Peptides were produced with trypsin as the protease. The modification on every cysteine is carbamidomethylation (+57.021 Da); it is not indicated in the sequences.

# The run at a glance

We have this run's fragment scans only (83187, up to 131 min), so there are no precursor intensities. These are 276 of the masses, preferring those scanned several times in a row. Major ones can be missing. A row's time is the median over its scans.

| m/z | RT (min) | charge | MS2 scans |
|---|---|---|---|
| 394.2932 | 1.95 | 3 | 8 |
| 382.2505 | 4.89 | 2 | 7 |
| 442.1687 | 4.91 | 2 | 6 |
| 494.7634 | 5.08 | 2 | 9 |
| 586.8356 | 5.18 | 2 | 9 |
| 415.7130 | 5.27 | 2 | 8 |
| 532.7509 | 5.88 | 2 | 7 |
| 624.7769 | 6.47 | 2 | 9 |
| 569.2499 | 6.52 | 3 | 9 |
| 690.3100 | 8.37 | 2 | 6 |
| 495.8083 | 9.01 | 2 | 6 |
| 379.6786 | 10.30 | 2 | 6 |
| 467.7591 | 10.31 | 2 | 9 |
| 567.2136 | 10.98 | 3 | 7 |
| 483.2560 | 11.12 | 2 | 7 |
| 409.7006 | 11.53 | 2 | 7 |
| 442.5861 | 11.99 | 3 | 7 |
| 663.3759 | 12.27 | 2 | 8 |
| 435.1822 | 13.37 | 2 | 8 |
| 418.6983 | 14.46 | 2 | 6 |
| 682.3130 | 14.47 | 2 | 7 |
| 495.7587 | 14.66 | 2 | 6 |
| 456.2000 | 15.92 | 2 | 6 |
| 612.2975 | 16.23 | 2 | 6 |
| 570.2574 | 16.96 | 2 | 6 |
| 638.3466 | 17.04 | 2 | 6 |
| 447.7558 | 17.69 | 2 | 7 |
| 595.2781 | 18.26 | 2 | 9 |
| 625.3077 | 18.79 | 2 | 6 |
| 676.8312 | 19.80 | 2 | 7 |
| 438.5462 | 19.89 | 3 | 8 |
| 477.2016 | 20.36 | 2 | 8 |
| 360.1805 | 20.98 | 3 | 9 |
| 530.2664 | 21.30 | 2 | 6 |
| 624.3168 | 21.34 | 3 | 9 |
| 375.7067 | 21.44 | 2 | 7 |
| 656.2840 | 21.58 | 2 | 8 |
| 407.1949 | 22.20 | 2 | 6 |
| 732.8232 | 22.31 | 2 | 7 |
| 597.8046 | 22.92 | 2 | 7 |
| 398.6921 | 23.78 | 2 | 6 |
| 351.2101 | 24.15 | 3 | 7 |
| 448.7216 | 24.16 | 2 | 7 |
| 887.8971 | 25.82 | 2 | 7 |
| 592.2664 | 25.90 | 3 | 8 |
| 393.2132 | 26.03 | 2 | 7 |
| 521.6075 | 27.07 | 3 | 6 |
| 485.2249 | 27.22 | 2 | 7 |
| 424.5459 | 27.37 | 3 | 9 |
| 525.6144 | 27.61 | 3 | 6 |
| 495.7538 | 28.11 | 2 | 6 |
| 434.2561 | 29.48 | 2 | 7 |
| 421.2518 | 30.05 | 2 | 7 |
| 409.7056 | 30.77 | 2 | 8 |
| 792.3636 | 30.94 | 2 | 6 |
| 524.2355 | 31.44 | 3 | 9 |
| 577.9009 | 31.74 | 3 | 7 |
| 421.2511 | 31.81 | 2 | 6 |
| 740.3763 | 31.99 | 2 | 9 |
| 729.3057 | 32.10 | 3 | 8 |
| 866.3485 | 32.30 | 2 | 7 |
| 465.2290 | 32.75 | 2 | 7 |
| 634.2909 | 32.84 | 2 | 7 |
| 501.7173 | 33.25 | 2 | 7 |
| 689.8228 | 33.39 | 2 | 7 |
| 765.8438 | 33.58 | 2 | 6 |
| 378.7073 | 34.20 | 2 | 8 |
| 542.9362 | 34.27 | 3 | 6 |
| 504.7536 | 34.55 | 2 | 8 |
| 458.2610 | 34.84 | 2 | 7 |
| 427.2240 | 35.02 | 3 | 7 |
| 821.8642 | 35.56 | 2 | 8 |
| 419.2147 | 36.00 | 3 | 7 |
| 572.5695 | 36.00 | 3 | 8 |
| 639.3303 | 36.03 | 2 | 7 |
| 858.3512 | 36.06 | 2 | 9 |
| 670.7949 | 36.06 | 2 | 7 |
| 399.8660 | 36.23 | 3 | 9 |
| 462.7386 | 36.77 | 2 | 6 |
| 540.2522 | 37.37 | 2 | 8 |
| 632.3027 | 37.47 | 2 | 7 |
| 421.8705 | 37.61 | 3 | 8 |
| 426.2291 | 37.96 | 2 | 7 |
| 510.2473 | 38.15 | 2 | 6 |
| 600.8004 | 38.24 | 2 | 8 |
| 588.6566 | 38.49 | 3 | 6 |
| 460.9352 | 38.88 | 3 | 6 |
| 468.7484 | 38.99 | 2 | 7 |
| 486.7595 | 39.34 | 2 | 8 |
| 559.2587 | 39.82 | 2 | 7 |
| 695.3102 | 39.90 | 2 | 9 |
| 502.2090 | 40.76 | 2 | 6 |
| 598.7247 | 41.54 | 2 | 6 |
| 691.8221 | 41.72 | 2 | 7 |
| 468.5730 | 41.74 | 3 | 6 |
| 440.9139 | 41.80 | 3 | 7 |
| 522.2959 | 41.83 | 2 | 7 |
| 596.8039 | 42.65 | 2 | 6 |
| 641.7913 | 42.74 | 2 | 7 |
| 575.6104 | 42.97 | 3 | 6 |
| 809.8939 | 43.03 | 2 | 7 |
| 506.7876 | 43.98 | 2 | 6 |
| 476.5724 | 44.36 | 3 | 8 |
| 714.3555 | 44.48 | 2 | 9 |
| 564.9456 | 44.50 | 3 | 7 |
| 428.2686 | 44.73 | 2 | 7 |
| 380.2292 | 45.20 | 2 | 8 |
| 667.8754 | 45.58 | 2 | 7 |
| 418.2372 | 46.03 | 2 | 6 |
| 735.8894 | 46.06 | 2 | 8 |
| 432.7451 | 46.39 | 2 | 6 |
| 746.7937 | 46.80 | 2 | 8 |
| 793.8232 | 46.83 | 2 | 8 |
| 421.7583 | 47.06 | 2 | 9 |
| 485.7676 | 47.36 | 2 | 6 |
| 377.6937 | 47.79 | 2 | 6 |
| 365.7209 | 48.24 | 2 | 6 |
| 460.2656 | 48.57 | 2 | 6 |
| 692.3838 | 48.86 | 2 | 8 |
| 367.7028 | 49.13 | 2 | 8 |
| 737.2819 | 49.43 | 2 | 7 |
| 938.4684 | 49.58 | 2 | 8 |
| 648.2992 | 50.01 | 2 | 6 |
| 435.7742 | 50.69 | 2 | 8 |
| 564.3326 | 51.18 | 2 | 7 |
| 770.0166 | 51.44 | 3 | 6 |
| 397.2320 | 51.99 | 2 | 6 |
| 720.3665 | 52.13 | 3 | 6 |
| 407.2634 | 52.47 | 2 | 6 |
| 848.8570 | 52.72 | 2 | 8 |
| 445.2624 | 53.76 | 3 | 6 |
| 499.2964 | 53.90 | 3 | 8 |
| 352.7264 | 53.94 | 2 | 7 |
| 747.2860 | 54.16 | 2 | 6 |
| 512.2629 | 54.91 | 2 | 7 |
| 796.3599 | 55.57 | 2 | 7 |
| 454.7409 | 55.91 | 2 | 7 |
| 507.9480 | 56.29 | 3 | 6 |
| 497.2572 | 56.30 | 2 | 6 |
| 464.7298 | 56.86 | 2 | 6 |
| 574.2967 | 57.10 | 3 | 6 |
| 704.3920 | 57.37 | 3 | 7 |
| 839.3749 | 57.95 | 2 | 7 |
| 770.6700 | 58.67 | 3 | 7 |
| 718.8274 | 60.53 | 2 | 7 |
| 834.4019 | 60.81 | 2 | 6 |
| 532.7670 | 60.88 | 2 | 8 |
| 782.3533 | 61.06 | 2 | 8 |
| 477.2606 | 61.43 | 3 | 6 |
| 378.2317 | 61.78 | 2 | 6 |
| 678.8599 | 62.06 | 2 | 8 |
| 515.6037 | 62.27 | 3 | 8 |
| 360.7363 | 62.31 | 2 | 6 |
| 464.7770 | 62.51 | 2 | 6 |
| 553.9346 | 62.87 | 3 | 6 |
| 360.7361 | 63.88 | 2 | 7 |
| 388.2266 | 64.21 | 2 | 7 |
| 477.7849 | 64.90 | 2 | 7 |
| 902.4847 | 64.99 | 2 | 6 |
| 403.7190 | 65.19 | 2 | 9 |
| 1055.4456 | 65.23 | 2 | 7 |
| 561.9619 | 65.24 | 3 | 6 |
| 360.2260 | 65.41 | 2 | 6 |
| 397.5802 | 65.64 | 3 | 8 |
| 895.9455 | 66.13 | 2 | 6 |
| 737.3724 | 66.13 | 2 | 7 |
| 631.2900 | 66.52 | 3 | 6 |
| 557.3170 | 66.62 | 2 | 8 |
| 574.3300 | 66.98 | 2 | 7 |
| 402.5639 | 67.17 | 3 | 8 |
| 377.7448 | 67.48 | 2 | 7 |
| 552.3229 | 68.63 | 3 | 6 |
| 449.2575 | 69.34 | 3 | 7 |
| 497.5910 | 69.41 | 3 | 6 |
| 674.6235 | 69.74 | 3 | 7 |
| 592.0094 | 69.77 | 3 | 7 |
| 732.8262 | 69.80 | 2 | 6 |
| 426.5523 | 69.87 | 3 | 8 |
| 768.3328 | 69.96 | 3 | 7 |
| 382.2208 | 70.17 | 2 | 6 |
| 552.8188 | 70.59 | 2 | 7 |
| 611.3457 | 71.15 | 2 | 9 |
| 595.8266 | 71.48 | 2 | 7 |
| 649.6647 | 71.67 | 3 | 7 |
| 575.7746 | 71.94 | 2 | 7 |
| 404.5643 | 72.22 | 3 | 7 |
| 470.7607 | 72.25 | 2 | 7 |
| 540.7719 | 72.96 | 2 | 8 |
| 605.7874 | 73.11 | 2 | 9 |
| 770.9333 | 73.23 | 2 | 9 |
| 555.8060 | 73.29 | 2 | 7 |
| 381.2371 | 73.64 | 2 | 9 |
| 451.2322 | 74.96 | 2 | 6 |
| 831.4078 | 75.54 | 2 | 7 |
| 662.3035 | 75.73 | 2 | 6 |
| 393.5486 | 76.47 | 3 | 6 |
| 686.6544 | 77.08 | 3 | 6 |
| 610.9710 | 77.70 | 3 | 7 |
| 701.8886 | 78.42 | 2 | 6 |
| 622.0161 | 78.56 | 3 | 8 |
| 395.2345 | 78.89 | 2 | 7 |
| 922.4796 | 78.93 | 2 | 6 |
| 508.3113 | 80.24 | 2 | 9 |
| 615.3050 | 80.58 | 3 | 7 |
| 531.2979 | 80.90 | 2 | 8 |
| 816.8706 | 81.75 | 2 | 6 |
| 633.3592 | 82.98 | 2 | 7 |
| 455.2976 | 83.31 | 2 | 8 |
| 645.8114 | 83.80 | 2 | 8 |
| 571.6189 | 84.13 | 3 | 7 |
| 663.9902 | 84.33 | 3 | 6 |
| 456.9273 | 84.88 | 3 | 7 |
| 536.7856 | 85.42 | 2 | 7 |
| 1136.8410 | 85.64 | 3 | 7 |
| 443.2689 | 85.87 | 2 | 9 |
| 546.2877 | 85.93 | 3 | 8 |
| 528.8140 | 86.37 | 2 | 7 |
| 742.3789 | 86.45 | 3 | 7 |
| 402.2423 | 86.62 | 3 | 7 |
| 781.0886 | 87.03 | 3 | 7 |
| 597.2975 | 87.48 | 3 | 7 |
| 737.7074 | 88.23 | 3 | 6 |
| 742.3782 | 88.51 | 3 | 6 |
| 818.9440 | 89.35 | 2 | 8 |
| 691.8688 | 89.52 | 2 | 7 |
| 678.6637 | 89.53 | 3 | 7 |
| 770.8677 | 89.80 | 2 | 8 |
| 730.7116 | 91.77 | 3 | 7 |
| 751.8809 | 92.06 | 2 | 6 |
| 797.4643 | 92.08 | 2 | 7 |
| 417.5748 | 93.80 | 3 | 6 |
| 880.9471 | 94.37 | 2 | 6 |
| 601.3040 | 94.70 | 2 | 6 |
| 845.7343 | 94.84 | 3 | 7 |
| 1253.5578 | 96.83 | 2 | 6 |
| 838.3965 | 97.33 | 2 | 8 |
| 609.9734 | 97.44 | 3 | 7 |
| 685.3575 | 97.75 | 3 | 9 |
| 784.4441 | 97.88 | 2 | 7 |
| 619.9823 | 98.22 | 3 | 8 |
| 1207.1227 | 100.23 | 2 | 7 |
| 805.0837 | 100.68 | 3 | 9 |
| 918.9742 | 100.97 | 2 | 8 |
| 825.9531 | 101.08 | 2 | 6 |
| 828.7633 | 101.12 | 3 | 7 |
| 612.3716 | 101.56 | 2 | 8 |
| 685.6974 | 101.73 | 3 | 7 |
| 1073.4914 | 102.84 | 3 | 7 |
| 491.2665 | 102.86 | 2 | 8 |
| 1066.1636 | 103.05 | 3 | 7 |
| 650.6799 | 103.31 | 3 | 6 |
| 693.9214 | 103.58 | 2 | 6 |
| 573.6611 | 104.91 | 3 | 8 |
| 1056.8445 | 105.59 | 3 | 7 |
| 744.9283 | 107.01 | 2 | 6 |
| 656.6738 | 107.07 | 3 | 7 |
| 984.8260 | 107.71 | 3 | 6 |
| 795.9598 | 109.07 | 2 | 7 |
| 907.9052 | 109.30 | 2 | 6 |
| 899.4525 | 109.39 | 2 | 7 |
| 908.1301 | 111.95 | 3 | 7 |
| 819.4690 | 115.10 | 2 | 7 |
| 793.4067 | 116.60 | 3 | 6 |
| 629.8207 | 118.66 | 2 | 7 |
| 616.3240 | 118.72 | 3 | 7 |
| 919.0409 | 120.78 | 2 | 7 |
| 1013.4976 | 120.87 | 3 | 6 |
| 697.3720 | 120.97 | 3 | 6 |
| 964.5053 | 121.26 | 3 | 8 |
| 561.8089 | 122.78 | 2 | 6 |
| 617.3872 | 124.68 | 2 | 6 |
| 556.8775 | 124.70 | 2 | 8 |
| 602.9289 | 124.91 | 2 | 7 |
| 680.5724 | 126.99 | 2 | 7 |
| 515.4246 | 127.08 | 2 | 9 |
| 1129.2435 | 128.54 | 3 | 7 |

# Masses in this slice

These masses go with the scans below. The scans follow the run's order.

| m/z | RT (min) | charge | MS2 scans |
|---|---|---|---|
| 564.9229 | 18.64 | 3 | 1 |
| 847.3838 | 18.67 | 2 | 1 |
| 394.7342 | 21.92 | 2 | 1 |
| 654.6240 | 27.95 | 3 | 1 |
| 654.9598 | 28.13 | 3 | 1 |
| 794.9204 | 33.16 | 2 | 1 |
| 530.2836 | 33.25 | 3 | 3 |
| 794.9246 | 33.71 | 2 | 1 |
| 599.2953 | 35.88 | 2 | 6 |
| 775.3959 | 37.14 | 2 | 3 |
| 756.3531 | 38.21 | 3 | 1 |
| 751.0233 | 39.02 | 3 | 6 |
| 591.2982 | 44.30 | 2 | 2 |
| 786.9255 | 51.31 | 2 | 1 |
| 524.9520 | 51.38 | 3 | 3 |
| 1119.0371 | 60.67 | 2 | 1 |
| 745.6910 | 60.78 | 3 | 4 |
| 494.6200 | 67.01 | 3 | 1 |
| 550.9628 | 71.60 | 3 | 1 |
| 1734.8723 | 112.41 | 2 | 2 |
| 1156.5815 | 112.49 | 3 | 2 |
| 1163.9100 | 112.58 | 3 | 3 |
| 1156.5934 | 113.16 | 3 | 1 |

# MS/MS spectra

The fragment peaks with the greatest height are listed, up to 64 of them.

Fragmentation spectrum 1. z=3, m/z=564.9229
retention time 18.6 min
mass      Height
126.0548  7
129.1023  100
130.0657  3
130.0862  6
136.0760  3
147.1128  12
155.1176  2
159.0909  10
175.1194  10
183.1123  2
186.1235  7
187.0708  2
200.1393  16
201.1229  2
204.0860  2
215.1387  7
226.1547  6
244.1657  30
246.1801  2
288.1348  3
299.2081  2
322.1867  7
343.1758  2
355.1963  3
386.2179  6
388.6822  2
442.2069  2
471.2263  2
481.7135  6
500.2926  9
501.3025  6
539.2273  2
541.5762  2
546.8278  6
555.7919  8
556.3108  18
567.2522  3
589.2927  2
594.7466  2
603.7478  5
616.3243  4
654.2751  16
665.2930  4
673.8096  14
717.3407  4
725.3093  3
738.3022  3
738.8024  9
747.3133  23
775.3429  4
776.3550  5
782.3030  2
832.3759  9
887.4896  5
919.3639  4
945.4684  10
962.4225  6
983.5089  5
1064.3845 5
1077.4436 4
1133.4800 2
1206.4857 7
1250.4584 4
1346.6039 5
Best hit: AKWTEDGECDKEPK 99%
Peak labels:
mz,ion
129.1023,y1-H2O
130.0862,y1-NH3
147.1128,y1
159.0909,imm(W)
183.1123,b2-NH3
200.1393,b2
226.1547,y2-H2O
244.1657,y2
355.1963,y3-H2O
386.2179,b3
388.6822,y6(2+)
481.7135,y8(2+)
501.3025,y4
539.2273,b9(2+)
594.7466,y10-H2O(2+)
603.7478,y10(2+)
616.3243,y5
654.2751,y11(2+)
725.3093,b12(2+)
738.3022,y12-H2O(2+)
738.8024,y12-NH3(2+)
747.3133,y12(2+)
776.3550,y6
962.4225,y8
1077.4436,b9
1206.4857,y10

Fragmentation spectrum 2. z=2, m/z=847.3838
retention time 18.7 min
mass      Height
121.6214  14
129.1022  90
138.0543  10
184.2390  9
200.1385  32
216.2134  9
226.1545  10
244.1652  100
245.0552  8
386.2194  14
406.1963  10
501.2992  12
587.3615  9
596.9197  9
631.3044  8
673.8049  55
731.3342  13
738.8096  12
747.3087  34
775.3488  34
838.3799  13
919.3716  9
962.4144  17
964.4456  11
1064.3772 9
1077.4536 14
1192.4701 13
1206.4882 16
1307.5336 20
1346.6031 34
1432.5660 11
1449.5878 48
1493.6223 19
Best hit: AKWTEDGECDKEPK isolated at M+1 99%
Peak labels:
mz,ion
129.1022,y1-H2O
200.1385,b2
226.1545,y2-H2O
244.1652,y2
386.2194,b3
501.2992,y4
731.3342,b6
738.8096,y12-NH3(2+)
747.3087,y12(2+)
838.3799,parent-NH3(2+)
962.4144,y8
1077.4536,y9
1192.4701,b10
1206.4882,y10
1307.5336,y11
1432.5660,b12-NH3
1449.5878,b12
1493.6223,y12

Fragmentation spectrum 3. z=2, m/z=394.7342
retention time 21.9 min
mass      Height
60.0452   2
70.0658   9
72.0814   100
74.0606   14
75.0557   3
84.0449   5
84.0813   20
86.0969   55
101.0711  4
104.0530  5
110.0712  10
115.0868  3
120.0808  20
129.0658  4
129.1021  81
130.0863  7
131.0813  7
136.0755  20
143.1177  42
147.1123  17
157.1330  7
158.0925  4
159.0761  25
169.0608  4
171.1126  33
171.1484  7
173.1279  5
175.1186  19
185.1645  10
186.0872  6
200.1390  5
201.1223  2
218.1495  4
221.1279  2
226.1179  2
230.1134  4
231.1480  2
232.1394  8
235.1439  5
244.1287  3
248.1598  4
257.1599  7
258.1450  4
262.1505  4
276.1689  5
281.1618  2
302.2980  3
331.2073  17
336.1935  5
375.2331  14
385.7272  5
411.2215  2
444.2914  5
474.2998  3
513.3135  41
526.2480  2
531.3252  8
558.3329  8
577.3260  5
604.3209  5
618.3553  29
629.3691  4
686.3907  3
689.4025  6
Best hit: VASGVISR 99%
Peak labels:
mz,ion
60.0452,imm(S)
72.0814,imm(V)
86.0969,imm(L/I)
131.0813,int AS-CO
143.1177,a2
158.0925,y1-NH3
159.0761,int AS
171.1126,b2
173.1279,int IS-CO
175.1186,y1
201.1223,int IS
226.1179,int SGV-H2O
244.1287,int SGV
257.1599,y5-H2O(2+)
258.1450,b3
262.1505,y2
336.1935,y7-H2O(2+)
375.2331,y3
385.7272,parent-H2O(2+)
474.2998,y4
513.3135,y5-H2O
531.3252,y5
618.3553,y6
689.4025,y7

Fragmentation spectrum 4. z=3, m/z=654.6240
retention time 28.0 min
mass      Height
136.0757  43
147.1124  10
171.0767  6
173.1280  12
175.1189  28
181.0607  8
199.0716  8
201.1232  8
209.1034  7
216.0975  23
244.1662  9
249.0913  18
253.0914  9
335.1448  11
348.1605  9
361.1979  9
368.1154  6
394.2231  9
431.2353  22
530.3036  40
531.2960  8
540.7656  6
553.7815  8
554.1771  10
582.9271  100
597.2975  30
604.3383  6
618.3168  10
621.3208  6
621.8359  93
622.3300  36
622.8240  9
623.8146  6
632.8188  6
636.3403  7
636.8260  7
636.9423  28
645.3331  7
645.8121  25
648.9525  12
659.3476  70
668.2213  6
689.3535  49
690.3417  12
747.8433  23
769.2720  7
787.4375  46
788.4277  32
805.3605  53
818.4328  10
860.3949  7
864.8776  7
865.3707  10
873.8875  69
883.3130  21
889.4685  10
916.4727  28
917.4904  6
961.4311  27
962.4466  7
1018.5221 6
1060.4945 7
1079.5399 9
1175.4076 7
Best hit: SQHDDADNYEKEVQQR 99%
Peak labels:
mz,ion
136.0757,imm(Y)
175.1189,y1
199.0716,b2-NH3
216.0975,b2
253.0914,int HD
335.1448,b3-H2O
394.2231,y6(2+)
431.2353,y3
530.3036,y4
582.9271,y14(3+)
597.2975,y9(2+)
645.8121,y10-H2O(2+)
648.9525,parent-NH3(3+)
659.3476,y5
747.8433,y12(2+)
769.2720,b7
787.4375,y6
805.3605,y13(2+)
864.8776,y14-H2O(2+)
865.3707,y14-NH3(2+)
873.8875,y14(2+)
883.3130,b8
916.4727,y7
1079.5399,y8
1175.4076,b10

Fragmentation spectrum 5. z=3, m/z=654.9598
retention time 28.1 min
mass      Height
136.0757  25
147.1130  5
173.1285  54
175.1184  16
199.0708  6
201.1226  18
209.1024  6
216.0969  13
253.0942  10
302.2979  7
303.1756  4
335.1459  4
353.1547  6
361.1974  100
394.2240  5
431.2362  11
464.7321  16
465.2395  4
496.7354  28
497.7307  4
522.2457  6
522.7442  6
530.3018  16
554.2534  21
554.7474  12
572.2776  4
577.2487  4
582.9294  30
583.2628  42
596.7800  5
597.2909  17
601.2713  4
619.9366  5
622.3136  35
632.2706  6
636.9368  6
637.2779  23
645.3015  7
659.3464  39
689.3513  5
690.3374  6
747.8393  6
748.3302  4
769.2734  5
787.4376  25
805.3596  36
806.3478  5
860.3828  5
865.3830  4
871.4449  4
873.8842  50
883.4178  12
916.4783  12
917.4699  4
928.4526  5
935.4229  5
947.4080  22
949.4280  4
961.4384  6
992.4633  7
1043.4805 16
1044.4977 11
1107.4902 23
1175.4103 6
Best hit: SQHDDADNYEKEVQQR isolated at M+1 99%
Peak labels:
mz,ion
136.0757,imm(Y)
175.1184,y1
199.0708,b2-NH3
216.0969,b2
303.1756,y2
335.1459,b3-H2O
353.1547,b3
394.2240,y6(2+)
431.2362,y3
530.3018,y4
597.2909,y9(2+)
659.3464,y5
690.3374,y11(2+)
747.8393,y12(2+)
769.2734,b7
787.4376,y6
805.3596,y13(2+)
865.3830,y14-NH3(2+)
873.8842,y14(2+)
916.4783,y7
1175.4103,b10

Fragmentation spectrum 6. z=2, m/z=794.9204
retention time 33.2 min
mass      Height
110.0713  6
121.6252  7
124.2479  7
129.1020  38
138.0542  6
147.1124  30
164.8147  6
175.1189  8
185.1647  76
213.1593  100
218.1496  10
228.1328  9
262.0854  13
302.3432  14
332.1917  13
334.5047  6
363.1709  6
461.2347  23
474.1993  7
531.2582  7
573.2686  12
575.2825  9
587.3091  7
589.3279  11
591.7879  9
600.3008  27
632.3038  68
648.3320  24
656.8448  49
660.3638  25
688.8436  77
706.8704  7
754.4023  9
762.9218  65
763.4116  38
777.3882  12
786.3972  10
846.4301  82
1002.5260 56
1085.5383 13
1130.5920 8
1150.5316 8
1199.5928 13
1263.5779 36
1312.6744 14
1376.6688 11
Best hit: IVINM(+15.99)GVGEAKENAK 99%
Peak labels:
mz,ion
129.1020,y1-H2O
147.1124,y1
185.1647,a2
213.1593,b2
218.1496,y2
228.1328,int IN
262.0854,int NM(+15.99)
332.1917,y3
461.2347,y4
575.2825,y11(2+)
589.3279,y5
600.3008,y12-CH4SO(2+)
632.3038,y12(2+)
656.8448,y13-CH4SO(2+)
660.3638,y6
688.8436,y13(2+)
762.9218,parent-CH4SO(2+)
846.4301,y8
1002.5260,y10
1199.5928,y12-CH4SO
1312.6744,y13-CH4SO
1376.6688,y13

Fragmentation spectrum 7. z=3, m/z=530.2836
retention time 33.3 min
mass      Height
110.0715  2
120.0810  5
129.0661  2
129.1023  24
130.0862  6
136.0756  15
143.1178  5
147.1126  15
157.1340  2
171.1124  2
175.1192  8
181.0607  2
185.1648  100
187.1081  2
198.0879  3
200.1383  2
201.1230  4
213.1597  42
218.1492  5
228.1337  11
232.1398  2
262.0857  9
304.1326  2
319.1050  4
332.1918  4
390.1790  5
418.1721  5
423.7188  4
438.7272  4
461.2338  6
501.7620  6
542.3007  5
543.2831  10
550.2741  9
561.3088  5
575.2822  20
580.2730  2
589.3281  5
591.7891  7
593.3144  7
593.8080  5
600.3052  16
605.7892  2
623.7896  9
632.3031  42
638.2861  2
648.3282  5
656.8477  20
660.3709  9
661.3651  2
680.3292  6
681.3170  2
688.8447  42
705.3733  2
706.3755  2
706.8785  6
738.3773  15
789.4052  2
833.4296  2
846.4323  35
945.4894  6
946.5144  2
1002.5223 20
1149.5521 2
Same neutral mass as scan 6, in a different charge state and at about the same time. Shared peaks include that scan's y4, y5, y6, y8, y10, y11(2+), y12(2+) and y13(2+).
Best hit: IVINM(+15.99)GVGEAKENAK 99%
Peak labels:
mz,ion
129.1023,y1-H2O
130.0862,y1-NH3
147.1126,y1
185.1648,a2
200.1383,y2-H2O
201.1230,y2-NH3
213.1597,b2
218.1492,y2
228.1337,int IN
262.0857,int NM(+15.99)
304.1326,int M(+15.99)GV
319.1050,int NM(+15.99)G
332.1918,y3
418.1721,int NM(+15.99)GV
423.7188,y8(2+)
461.2338,y4
501.7620,y10(2+)
543.2831,y11-CH4SO(2+)
575.2822,y11(2+)
589.3281,y5
600.3052,y12-CH4SO(2+)
623.7896,y12-NH3(2+)
632.3031,y12(2+)
656.8477,y13-CH4SO(2+)
660.3709,y6
680.3292,y13-NH3(2+)
688.8447,y13(2+)
706.3755,y14-CH4SO(2+)
738.3773,y14(2+)
789.4052,y7
846.4323,y8
945.4894,y9
1002.5223,y10
1149.5521,y11

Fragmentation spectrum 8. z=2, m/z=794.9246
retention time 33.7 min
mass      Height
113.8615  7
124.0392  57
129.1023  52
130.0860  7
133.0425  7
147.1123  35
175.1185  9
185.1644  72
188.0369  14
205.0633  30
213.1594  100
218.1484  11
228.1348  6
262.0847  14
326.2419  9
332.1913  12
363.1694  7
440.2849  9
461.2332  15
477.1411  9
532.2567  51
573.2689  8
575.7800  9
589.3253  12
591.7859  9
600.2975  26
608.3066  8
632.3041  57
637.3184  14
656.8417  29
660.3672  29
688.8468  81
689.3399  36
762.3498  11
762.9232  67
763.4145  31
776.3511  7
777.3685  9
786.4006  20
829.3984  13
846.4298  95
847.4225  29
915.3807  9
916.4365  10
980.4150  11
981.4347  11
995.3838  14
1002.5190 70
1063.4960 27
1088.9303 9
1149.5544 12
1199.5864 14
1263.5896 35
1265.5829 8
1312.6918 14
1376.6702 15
The same neutral mass as scan 7, at another charge and at about the same time. Shared peaks include that scan's y4, y5, y6, y8, y10, y11, y12(2+) and y13(2+).
Best hit: IVINM(+15.99)GVGEAKENAK 99%
Peak labels:
mz,ion
129.1023,y1-H2O
130.0860,y1-NH3
147.1123,y1
185.1644,a2
205.0633,int M(+15.99)G
213.1594,b2
218.1484,y2
228.1348,int IN
262.0847,int NM(+15.99)
326.2419,b3
332.1913,y3
440.2849,b4
461.2332,y4
589.3253,y5
600.2975,y12-CH4SO(2+)
632.3041,y12(2+)
656.8417,y13-CH4SO(2+)
660.3672,y6
688.8468,y13(2+)
762.9232,parent-CH4SO(2+)
786.4006,parent-NH3(2+)
829.3984,y8-NH3
846.4298,y8
1002.5190,y10
1149.5544,y11
1263.5896,y12
1376.6702,y13

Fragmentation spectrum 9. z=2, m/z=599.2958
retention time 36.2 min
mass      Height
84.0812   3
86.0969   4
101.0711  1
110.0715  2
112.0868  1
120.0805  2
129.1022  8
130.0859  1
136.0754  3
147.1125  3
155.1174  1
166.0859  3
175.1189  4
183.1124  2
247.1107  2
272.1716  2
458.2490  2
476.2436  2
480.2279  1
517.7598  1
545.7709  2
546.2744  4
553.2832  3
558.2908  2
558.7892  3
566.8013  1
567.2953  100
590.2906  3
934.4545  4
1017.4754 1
Best hit: VM(+15.99)SSYRWPR 90%
Peak labels:
mz,ion
112.0868,imm(R-NH3)
136.0754,imm(Y)
175.1189,y1
183.1124,b2-CH4SO
247.1107,b2
272.1716,y2
458.2490,y3
476.2436,y7(2+)
567.2953,parent-CH4SO(2+)
590.2906,parent-H2O(2+)
934.4545,y7-NH3

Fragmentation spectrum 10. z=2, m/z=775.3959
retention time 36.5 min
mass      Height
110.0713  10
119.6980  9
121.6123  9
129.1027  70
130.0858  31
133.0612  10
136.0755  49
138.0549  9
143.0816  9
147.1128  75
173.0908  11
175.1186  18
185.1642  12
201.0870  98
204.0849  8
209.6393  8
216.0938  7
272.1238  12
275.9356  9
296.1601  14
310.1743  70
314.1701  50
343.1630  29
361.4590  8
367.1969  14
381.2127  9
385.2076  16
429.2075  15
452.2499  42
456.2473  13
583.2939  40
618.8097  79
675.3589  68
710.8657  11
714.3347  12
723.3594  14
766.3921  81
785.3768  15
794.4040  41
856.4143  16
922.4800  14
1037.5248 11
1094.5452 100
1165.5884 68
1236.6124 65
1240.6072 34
Best hit: EAIAAGDKAAAEAAYK 99%
Peak labels:
mz,ion
129.1027,y1-H2O
130.0858,y1-NH3
136.0755,imm(Y)
143.0816,int AA
147.1128,y1
173.0908,a2
201.0870,b2
272.1238,int AAE
296.1601,b3-H2O
310.1743,y2
314.1701,b3
343.1630,int AAAE
367.1969,b4-H2O
381.2127,y3
385.2076,b4
452.2499,y4
456.2473,b5
583.2939,y12(2+)
618.8097,y13(2+)
675.3589,y14(2+)
710.8657,y15(2+)
723.3594,y7
766.3921,parent-H2O(2+)
794.4040,y8
1037.5248,y10
1094.5452,y11
1165.5884,y12
1236.6124,y13
1240.6072,b14

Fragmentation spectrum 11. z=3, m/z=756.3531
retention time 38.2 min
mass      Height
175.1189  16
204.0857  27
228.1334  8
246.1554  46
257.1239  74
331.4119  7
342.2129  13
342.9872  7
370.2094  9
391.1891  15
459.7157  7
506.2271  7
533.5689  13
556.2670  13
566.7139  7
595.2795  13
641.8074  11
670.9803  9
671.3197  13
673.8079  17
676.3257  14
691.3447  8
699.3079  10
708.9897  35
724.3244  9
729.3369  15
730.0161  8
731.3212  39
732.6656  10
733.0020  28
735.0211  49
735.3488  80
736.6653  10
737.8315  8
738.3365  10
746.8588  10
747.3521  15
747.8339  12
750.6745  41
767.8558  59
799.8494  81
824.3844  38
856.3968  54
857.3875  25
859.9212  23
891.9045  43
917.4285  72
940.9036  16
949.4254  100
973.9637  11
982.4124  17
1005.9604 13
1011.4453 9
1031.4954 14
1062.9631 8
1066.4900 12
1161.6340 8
Best hit: AANLDAIHDTVHEM(+31.99)ARDEAR 35%; other 65%
Peak labels:
mz,ion
175.1189,y1
228.1334,int NL
246.1554,y2
257.1239,b3
342.2129,a4
370.2094,b4
556.2670,b6
670.9803,y17(3+)
671.3197,y17(3+) isotope
673.8079,y11(2+)
708.9897,y18(3+)
731.3212,y12(2+)
750.6745,parent-NH3(3+)
799.8494,y13(2+)
856.3968,y14(2+)
891.9045,y15(2+)
940.9036,y16-NH3(2+)
949.4254,y16(2+)
1005.9604,y17(2+)
1011.4453,b18(2+)

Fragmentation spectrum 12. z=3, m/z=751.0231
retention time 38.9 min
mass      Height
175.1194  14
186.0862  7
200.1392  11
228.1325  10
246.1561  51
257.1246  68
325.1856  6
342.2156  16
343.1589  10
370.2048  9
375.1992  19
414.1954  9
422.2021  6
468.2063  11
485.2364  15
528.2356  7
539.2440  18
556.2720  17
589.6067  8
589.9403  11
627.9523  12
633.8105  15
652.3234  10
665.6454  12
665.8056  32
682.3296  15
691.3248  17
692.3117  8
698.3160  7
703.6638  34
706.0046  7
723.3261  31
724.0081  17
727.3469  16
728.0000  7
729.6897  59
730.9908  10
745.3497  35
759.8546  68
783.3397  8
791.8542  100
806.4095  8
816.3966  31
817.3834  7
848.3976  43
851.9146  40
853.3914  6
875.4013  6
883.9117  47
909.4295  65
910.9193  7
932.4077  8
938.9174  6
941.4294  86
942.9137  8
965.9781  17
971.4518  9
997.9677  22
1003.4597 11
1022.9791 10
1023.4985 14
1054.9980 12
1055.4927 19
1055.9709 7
Best hit: AANLDAIHDTVHEM(+15.99)ARDEAR 99%
Peak labels:
mz,ion
175.1194,y1
186.0862,int AN
200.1392,int NL-CO
228.1325,int NL
246.1561,y2
257.1246,b3
342.2156,a4
343.1589,int NLD
370.2048,b4
375.1992,y3
414.1954,int ANLD
468.2063,b5-NH3
485.2364,b5
539.2440,b6-NH3
556.2720,b6
633.8105,y11-CH4SO(2+)
652.3234,b7-NH3
665.6454,y17(3+)
665.8056,y11(2+)
691.3248,y12-CH4SO(2+)
703.6638,y18(3+)
723.3261,y12(2+)
727.3469,y19(3+)
729.6897,parent-CH4SO(3+)
745.3497,parent-NH3(3+)
759.8546,y13-CH4SO(2+)
783.3397,y13-NH3(2+)
791.8542,y13(2+)
806.4095,b8
816.3966,y14-CH4SO(2+)
848.3976,y14(2+)
851.9146,y15-CH4SO(2+)
875.4013,y15-NH3(2+)
883.9117,y15(2+)
909.4295,y16-CH4SO(2+)
941.4294,y16(2+)
965.9781,y17-CH4SO(2+)
997.9677,y17(2+)
1003.4597,b18(2+)
1054.9980,y18(2+)
1055.4927,y18(2+) isotope

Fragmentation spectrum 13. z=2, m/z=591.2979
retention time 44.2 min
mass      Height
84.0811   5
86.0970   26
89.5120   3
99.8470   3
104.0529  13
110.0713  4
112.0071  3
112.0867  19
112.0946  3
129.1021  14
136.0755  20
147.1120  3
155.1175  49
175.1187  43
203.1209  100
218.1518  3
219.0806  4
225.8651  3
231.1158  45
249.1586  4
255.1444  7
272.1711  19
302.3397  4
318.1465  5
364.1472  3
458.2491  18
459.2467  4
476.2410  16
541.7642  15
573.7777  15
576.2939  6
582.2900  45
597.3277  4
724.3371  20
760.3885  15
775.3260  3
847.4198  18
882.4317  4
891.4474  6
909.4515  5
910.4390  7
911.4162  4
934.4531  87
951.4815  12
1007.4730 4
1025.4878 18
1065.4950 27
Against scan 9, the neutral mass is about 16.00 Da lighter. Recurring here: scan 9's y1, y2, y3 and y7(2+). Moved by the same mass: that scan's b2 to 231.1158.
Best hit: VMSSYRWPR 99%
Peak labels:
mz,ion
104.0529,imm(M)
112.0867,imm(R-NH3)
136.0755,imm(Y)
175.1187,y1
203.1209,a2
219.0806,int MS
231.1158,b2
255.1444,y2-NH3
272.1711,y2
318.1465,b3
458.2491,y3
476.2410,y7(2+)
541.7642,y8(2+)
582.2900,parent-H2O(2+)
597.3277,y4-NH3
724.3371,b6
760.3885,y5-NH3
847.4198,y6-NH3
882.4317,a7
910.4390,b7
934.4531,y7-NH3
951.4815,y7
1007.4730,b8
1065.4950,y8-NH3

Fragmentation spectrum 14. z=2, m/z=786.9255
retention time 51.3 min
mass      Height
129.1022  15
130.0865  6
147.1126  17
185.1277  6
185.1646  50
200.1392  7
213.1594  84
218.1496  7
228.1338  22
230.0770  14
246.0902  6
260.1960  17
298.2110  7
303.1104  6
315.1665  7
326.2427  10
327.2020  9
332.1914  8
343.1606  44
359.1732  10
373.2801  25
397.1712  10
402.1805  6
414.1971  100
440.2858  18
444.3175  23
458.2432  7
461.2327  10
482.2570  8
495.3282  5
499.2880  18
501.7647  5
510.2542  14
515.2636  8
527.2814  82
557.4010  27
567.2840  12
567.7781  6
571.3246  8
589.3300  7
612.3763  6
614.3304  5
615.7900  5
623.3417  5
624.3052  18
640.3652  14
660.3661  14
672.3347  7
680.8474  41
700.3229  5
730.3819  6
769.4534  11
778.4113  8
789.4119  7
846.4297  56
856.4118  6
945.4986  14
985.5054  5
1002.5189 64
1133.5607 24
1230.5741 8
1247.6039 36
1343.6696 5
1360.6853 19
Relative to scan 6, the neutral mass is about 15.99 Da lighter. Recurring here: that scan's y1, y2, y3, y4, y5, y6, y8 and y10. Moved by the same mass, divided by the ion's charge: that scan's y11(2+) to 567.2840, y12(2+) to 624.3052, y13 to 1360.6853, y13(2+) to 680.8474.
Best hit: IVINMGVGEAKENAK 99%
Peak labels:
mz,ion
129.1022,y1-H2O
130.0865,y1-NH3
147.1126,y1
185.1646,a2
200.1392,y2-H2O
213.1594,b2
218.1496,y2
228.1338,int IN
246.0902,int NM
303.1104,int NMG
315.1665,y3-NH3
326.2427,b3
327.2020,int VIN
332.1914,y3
343.1606,int GVGE
359.1732,int INM
402.1805,int NMGV
440.2858,b4
458.2432,int VINM
461.2327,y4
501.7647,y10(2+)
567.2840,y11(2+)
571.3246,b5
589.3300,y5
615.7900,y12-NH3(2+)
624.3052,y12(2+)
660.3661,y6
672.3347,y13-NH3(2+)
680.8474,y13(2+)
730.3819,y14(2+)
778.4113,parent-NH3(2+)
789.4119,y7
846.4297,y8
945.4986,y9
1002.5189,y10
1133.5607,y11
1230.5741,y12-NH3
1247.6039,y12
1343.6696,y13-NH3
1360.6853,y13

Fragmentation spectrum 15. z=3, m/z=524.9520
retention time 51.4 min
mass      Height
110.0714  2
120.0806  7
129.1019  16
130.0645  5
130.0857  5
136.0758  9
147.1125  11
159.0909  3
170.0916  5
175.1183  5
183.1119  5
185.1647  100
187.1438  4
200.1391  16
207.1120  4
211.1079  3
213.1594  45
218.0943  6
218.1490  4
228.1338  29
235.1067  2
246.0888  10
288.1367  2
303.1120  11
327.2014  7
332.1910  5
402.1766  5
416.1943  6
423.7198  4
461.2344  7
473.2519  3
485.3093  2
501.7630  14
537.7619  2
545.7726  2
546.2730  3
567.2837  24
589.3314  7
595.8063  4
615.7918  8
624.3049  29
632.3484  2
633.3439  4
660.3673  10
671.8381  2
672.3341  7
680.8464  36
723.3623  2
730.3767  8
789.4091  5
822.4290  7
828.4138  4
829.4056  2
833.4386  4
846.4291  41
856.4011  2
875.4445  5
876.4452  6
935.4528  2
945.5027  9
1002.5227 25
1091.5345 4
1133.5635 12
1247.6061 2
The same neutral mass as scan 14, at another charge and at about the same time. Shared peaks include that scan's y10, y10(2+), y11, y11(2+), y12, y12(2+), y13(2+) and y14(2+).
Best hit: IVINMGVGEAKENAK 99%
Peak labels:
mz,ion
129.1019,y1-H2O
130.0857,y1-NH3
147.1125,y1
185.1647,a2
200.1391,y2-H2O
213.1594,b2
218.0943,int NM-CO
218.1490,y2
228.1338,int IN
246.0888,int NM
288.1367,int MGV
303.1120,int NMG
327.2014,int VIN
332.1910,y3
402.1766,int NMGV
416.1943,int INMG
423.7198,y8(2+)
461.2344,y4
473.2519,y9(2+)
501.7630,y10(2+)
567.2837,y11(2+)
589.3314,y5
615.7918,y12-NH3(2+)
624.3049,y12(2+)
660.3673,y6
671.8381,y13-H2O(2+)
672.3341,y13-NH3(2+)
680.8464,y13(2+)
730.3767,y14(2+)
789.4091,y7
828.4138,y8-H2O
829.4056,y8-NH3
846.4291,y8
945.5027,y9
1002.5227,y10
1133.5635,y11
1247.6061,y12

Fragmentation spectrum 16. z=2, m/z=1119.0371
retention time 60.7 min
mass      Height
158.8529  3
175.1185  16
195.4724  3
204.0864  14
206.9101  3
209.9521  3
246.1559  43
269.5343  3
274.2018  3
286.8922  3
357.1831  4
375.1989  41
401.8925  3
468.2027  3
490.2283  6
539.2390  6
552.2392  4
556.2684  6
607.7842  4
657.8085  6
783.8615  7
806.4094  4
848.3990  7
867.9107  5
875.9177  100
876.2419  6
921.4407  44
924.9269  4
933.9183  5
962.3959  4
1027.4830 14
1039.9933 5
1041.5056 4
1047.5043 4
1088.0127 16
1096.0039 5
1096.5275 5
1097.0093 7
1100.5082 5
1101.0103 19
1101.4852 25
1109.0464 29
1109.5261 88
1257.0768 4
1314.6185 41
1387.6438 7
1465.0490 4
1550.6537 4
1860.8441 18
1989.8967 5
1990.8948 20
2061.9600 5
Best hit: AANLDAIHDTVHEMARDEAR isolated at M+2 99%
Peak labels:
mz,ion
175.1185,y1
246.1559,y2
357.1831,y3-H2O
375.1989,y3
468.2027,b5-NH3
490.2283,y4
539.2390,b6-NH3
556.2684,b6
657.8085,y11(2+)
783.8615,y13(2+)
806.4094,b8
848.3990,y7
875.9177,y15(2+)
921.4407,b9
924.9269,y16-NH3(2+)
1109.0464,parent-H2O(2+)
1109.5261,parent-NH3(2+)
1314.6185,y11
1387.6438,b13
1860.8441,b17
1989.8967,b18
1990.8948,b18 isotope

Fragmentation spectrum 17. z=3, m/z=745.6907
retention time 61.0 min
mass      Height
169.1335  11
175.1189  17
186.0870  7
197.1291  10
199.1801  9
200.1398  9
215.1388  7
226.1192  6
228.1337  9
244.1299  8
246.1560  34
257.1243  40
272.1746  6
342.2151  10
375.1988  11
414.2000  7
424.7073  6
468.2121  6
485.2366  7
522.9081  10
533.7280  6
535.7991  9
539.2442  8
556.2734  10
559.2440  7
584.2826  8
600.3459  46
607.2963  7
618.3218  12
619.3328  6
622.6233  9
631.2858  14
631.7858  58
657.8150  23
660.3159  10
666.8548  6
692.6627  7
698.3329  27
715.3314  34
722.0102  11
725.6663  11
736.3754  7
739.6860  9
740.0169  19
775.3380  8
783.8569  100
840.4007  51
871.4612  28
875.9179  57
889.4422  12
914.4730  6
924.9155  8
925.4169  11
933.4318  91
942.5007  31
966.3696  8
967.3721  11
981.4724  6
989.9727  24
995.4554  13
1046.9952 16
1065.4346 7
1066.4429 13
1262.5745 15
Relative to scan 12, the neutral mass is about 16.00 Da lighter. Shared peaks include scan 12's b3, b5, b6, y1, y2 and y3. Moved by the same mass, divided by the ion's charge: that scan's b18(2+) to 995.4554, y11(2+) to 657.8150, y12(2+) to 715.3314, y13(2+) to 783.8569, y14(2+) to 840.4007.
Best hit: AANLDAIHDTVHEMARDEAR 99%
Peak labels:
mz,ion
175.1189,y1
186.0870,int AN
200.1398,int NL-CO
228.1337,int NL
246.1560,y2
257.1243,b3
375.1988,y3
414.2000,int ANLD
424.7073,y7(2+)
468.2121,b5-NH3
485.2366,b5
539.2442,b6-NH3
556.2734,b6
607.2963,y10(2+)
657.8150,y11(2+)
660.3159,y17(3+)
698.3329,y18(3+)
715.3314,y12(2+)
722.0102,y19(3+)
739.6860,parent-H2O(3+)
740.0169,parent-NH3(3+)
775.3380,y13-NH3(2+)
783.8569,y13(2+)
840.4007,y14(2+)
875.9179,y15(2+)
924.9155,y16-NH3(2+)
925.4169,y16-NH3(2+) isotope
933.4318,y16(2+)
989.9727,y17(2+)
995.4554,b18(2+)
1046.9952,y18(2+)

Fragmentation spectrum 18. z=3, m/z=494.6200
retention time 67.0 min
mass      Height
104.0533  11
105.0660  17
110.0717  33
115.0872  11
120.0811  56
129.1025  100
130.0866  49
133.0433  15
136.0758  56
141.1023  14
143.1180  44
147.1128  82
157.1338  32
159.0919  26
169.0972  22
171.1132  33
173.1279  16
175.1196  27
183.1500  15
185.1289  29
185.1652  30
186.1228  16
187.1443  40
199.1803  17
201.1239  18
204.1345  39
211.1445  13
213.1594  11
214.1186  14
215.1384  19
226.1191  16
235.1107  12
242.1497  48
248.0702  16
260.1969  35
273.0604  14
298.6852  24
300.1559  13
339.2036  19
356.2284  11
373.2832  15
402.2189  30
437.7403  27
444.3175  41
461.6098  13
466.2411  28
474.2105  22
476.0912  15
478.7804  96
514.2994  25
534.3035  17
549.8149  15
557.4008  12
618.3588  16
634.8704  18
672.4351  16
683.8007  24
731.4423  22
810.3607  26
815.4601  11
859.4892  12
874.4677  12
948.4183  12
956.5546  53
Best hit: GGVGLAAPQLDISKR 99%
Peak labels:
mz,ion
175.1196,y1
186.1228,a3
214.1186,b3
478.7804,y8(2+)
514.2994,y9(2+)
549.8149,y10(2+)
618.3588,y5
634.8704,y12(2+)
731.4423,y6
956.5546,y8

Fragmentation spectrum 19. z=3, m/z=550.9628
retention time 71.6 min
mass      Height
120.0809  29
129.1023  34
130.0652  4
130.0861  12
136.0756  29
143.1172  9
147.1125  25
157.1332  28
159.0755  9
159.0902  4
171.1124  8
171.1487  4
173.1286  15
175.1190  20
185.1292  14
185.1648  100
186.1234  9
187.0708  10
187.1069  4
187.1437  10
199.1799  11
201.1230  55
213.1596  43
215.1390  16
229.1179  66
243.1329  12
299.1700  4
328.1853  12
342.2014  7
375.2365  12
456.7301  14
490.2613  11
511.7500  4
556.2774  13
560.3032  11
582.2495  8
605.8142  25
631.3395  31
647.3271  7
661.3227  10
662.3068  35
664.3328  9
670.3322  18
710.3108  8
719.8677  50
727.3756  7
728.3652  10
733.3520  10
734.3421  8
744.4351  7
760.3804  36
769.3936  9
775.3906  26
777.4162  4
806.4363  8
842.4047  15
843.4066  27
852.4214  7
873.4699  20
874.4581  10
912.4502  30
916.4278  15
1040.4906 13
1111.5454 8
Best hit: LVVEVAQHLGDDTVR 99%
Peak labels:
mz,ion
175.1190,y1
185.1648,a2
213.1596,b2
299.1700,int VAQ
328.1853,int VVE
375.2365,y3
456.7301,y8(2+)
490.2613,y4
511.7500,y9-H2O(2+)
556.2774,y10(2+)
605.8142,y11(2+)
661.3227,y12-H2O(2+)
662.3068,y6
670.3322,y12(2+)
719.8677,y13(2+)
769.3936,y14(2+)
775.3906,y7
912.4502,y8
1111.5454,y10

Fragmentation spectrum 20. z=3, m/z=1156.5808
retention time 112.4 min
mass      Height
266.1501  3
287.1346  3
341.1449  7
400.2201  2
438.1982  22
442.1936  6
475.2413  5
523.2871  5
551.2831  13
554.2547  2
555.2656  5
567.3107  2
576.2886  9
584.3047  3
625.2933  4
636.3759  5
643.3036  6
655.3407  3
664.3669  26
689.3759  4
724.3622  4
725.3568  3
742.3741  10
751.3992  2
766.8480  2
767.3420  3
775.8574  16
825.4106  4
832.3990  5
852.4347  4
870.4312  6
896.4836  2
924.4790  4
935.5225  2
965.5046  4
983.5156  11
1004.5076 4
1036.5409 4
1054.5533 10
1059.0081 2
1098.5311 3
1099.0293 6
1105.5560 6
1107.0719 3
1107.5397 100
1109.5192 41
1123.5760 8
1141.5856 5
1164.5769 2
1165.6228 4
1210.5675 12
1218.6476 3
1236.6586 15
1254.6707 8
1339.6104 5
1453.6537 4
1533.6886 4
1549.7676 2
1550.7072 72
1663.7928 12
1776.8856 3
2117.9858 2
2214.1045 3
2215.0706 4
Best hit: SAQLGDAVQLASLPPAGDILPNETPCYITGWGR 99%
Peak labels:
mz,ion
266.1501,int PPA
287.1346,b3
341.1449,int PNE
400.2201,b4
438.1982,int PPAGD
442.1936,int PNET
475.2413,y4
551.2831,int PPAGDI
554.2547,b6-H2O
555.2656,y9(2+)
567.3107,int PAGDIL
576.2886,y5
625.2933,b7-H2O
643.3036,b7
689.3759,y6
724.3622,b8-H2O
742.3741,b8
766.8480,y13-H2O(2+)
767.3420,y13-NH3(2+)
775.8574,y13(2+)
832.3990,y14(2+)
852.4347,y7
870.4312,b9
965.5046,b10-H2O
983.5156,b10
1036.5409,b11-H2O
1054.5533,b11
1059.0081,y19(2+)
1098.5311,y20-H2O(2+)
1099.0293,y20-NH3(2+)
1107.5397,y20(2+)
1109.5192,y9
1123.5760,b12-H2O
1141.5856,b12
1210.5675,y10
1236.6586,b13-H2O
1254.6707,b13
1339.6104,y11
1453.6537,y12
1533.6886,y13-NH3
1550.7072,y13
1663.7928,y14
1776.8856,y15

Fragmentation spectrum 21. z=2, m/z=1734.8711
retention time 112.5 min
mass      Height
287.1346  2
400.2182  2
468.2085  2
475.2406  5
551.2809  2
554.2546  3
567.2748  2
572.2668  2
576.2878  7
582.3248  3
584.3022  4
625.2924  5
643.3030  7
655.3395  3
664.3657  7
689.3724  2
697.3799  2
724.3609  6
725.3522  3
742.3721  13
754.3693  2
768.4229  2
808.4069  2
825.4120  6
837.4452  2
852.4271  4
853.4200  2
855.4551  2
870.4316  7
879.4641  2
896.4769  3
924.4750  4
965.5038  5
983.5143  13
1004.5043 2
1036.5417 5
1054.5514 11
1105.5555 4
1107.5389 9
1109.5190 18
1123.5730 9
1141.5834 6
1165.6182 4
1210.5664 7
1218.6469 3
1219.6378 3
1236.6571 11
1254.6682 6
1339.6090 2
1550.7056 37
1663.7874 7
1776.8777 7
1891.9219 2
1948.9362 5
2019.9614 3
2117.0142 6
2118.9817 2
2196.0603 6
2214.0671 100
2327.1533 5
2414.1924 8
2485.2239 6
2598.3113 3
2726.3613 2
Best hit: SAQLGDAVQLASLPPAGDILPNETPCYITGWGR isolated at M+1 99%
Peak labels:
mz,ion
287.1346,b3
400.2182,b4
475.2406,y4
551.2809,int PPAGDI
554.2546,b6-H2O
572.2668,b6
576.2878,y5
625.2924,b7-H2O
643.3030,b7
689.3724,y6
724.3609,b8-H2O
725.3522,b8-NH3
742.3721,b8
870.4316,b9
965.5038,b10-H2O
983.5143,b10
1036.5417,b11-H2O
1054.5514,b11
1107.5389,y20(2+)
1109.5190,y9
1123.5730,b12-H2O
1141.5834,b12
1210.5664,y10
1236.6571,b13-H2O
1254.6682,b13
1339.6090,y11
1550.7056,y13
1663.7874,y14
1776.8777,y15
1948.9362,y17
2019.9614,y18
2117.0142,y19
2196.0603,y20-H2O
2214.0671,y20
2327.1533,y21
2414.1924,y22
2485.2239,y23
2598.3113,y24
2726.3613,y25

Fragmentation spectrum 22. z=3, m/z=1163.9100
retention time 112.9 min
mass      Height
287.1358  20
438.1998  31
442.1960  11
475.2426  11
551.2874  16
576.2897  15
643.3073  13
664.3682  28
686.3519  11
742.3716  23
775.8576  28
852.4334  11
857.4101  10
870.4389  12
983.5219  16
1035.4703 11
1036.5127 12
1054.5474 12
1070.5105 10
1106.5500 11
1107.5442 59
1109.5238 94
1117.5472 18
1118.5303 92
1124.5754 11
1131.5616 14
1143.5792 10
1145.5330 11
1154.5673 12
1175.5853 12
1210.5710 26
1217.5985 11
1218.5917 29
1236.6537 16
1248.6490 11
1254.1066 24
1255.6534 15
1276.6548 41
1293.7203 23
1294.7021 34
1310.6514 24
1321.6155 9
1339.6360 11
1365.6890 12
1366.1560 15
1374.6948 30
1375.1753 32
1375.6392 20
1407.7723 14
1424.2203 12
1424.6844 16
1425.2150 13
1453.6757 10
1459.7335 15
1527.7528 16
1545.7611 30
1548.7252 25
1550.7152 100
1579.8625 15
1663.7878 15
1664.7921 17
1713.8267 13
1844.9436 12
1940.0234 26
Relative to scan 20, the neutral mass is about 21.99 Da heavier. The peaks in common include scan 20's y5, y7, y9, y10, y12, y13, y13(2+) and y14. Moved by the same mass, divided by the ion's charge: scan 20's y20(2+) to 1118.5303.
Best hit: SAQLGDAVQLASLPPAGDILPNETPCYITGWGR plus a sodium ion in place of a proton (+21.982 Da), site not determined 90%
Peak labels:
mz,ion
287.1358,b3
442.1960,int PNET
475.2426,y4
576.2897,y5
643.3073,b7
742.3716,b8
775.8576,y13(2+)
852.4334,y7
870.4389,b9
983.5219,b10
1054.5474,b11
1109.5238,y9
1118.5303,y20(2+)
1124.5754,b12-NH3
1210.5710,y10
1218.5917,y22(2+)
1236.6537,b13-H2O
1254.1066,y23(2+)
1310.6514,y24(2+)
1321.6155,y11-H2O
1365.6890,y25-H2O(2+)
1366.1560,y25-NH3(2+)
1374.6948,y25(2+)
1424.2203,y26(2+)
1453.6757,y12
1459.7335,y27(2+)
1545.7611,y29(2+)
1550.7152,y13
1663.7878,y14
1664.7921,y14 isotope
1713.8267,b18
1940.0234,b20

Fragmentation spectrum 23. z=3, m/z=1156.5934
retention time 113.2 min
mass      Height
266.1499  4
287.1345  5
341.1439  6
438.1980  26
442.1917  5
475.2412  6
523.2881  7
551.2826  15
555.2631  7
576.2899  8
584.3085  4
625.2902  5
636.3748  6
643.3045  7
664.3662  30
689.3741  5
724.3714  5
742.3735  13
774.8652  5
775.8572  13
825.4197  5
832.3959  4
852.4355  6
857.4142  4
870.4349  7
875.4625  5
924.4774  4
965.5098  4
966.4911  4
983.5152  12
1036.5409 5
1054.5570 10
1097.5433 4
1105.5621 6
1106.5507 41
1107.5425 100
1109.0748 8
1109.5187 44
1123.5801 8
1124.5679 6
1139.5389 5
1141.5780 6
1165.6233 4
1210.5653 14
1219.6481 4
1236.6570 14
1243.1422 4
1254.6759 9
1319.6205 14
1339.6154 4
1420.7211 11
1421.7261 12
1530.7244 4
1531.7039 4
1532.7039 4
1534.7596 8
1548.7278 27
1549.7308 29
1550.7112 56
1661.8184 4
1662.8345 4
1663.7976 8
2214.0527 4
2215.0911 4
The same precursor as scan 20. The peaks in common include that scan's y9(2+), y10, y11, y13, y13(2+), y14, y14(2+) and y20(2+).
Best hit: SAQLGDAVQLASLPPAGDILPNETPCYITGWGR 90%
Peak labels:
mz,ion
266.1499,int PPA
287.1345,b3
341.1439,int PNE
438.1980,int PPAGD
442.1917,int PNET
475.2412,y4
551.2826,int PPAGDI
555.2631,y9(2+)
576.2899,y5
625.2902,b7-H2O
643.3045,b7
689.3741,y6
724.3714,b8-H2O
742.3735,b8
775.8572,y13(2+)
832.3959,y14(2+)
852.4355,y7
870.4349,b9
965.5098,b10-H2O
966.4911,b10-NH3
983.5152,b10
1036.5409,b11-H2O
1054.5570,b11
1107.5425,y20(2+)
1109.5187,y9
1123.5801,b12-H2O
1124.5679,b12-NH3
1141.5780,b12
1210.5653,y10
1236.6570,b13-H2O
1254.6759,b13
1339.6154,y11
1532.7039,y13-H2O
1534.7596,y29(2+)
1550.7112,y13
1663.7976,y14
2214.0527,y20

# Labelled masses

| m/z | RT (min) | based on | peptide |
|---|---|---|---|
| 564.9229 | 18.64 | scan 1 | AKWTEDGECDKEPK |
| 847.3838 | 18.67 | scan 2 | AKWTEDGECDKEPK isolated at M+1 |
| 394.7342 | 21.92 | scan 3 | VASGVISR |
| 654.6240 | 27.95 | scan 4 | SQHDDADNYEKEVQQR |
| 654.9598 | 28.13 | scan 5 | SQHDDADNYEKEVQQR isolated at M+1 |
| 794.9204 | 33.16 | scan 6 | IVINM(+15.99)GVGEAKENAK |
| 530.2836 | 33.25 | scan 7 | IVINM(+15.99)GVGEAKENAK |
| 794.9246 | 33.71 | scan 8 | IVINM(+15.99)GVGEAKENAK |
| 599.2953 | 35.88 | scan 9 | VM(+15.99)SSYRWPR |
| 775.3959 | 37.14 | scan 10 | EAIAAGDKAAAEAAYK |
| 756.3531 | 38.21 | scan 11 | AANLDAIHDTVHEM(+31.99)ARDEAR (only a guess) |
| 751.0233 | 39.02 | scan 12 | AANLDAIHDTVHEM(+15.99)ARDEAR |
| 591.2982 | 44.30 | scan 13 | VMSSYRWPR |
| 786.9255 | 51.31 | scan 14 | IVINMGVGEAKENAK |
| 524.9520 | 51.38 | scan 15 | IVINMGVGEAKENAK |
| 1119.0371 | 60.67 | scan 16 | AANLDAIHDTVHEMARDEAR isolated at M+2 |
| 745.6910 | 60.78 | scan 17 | AANLDAIHDTVHEMARDEAR |
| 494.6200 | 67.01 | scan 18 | GGVGLAAPQLDISKR |
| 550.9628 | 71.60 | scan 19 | LVVEVAQHLGDDTVR |
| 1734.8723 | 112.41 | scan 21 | SAQLGDAVQLASLPPAGDILPNETPCYITGWGR isolated at M+1 |
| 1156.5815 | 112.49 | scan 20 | SAQLGDAVQLASLPPAGDILPNETPCYITGWGR |
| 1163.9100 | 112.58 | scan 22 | SAQLGDAVQLASLPPAGDILPNETPCYITGWGR with a sodium ion in place of a proton (+21.982 Da) (unlocalised) |
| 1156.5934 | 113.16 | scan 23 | SAQLGDAVQLASLPPAGDILPNETPCYITGWGR |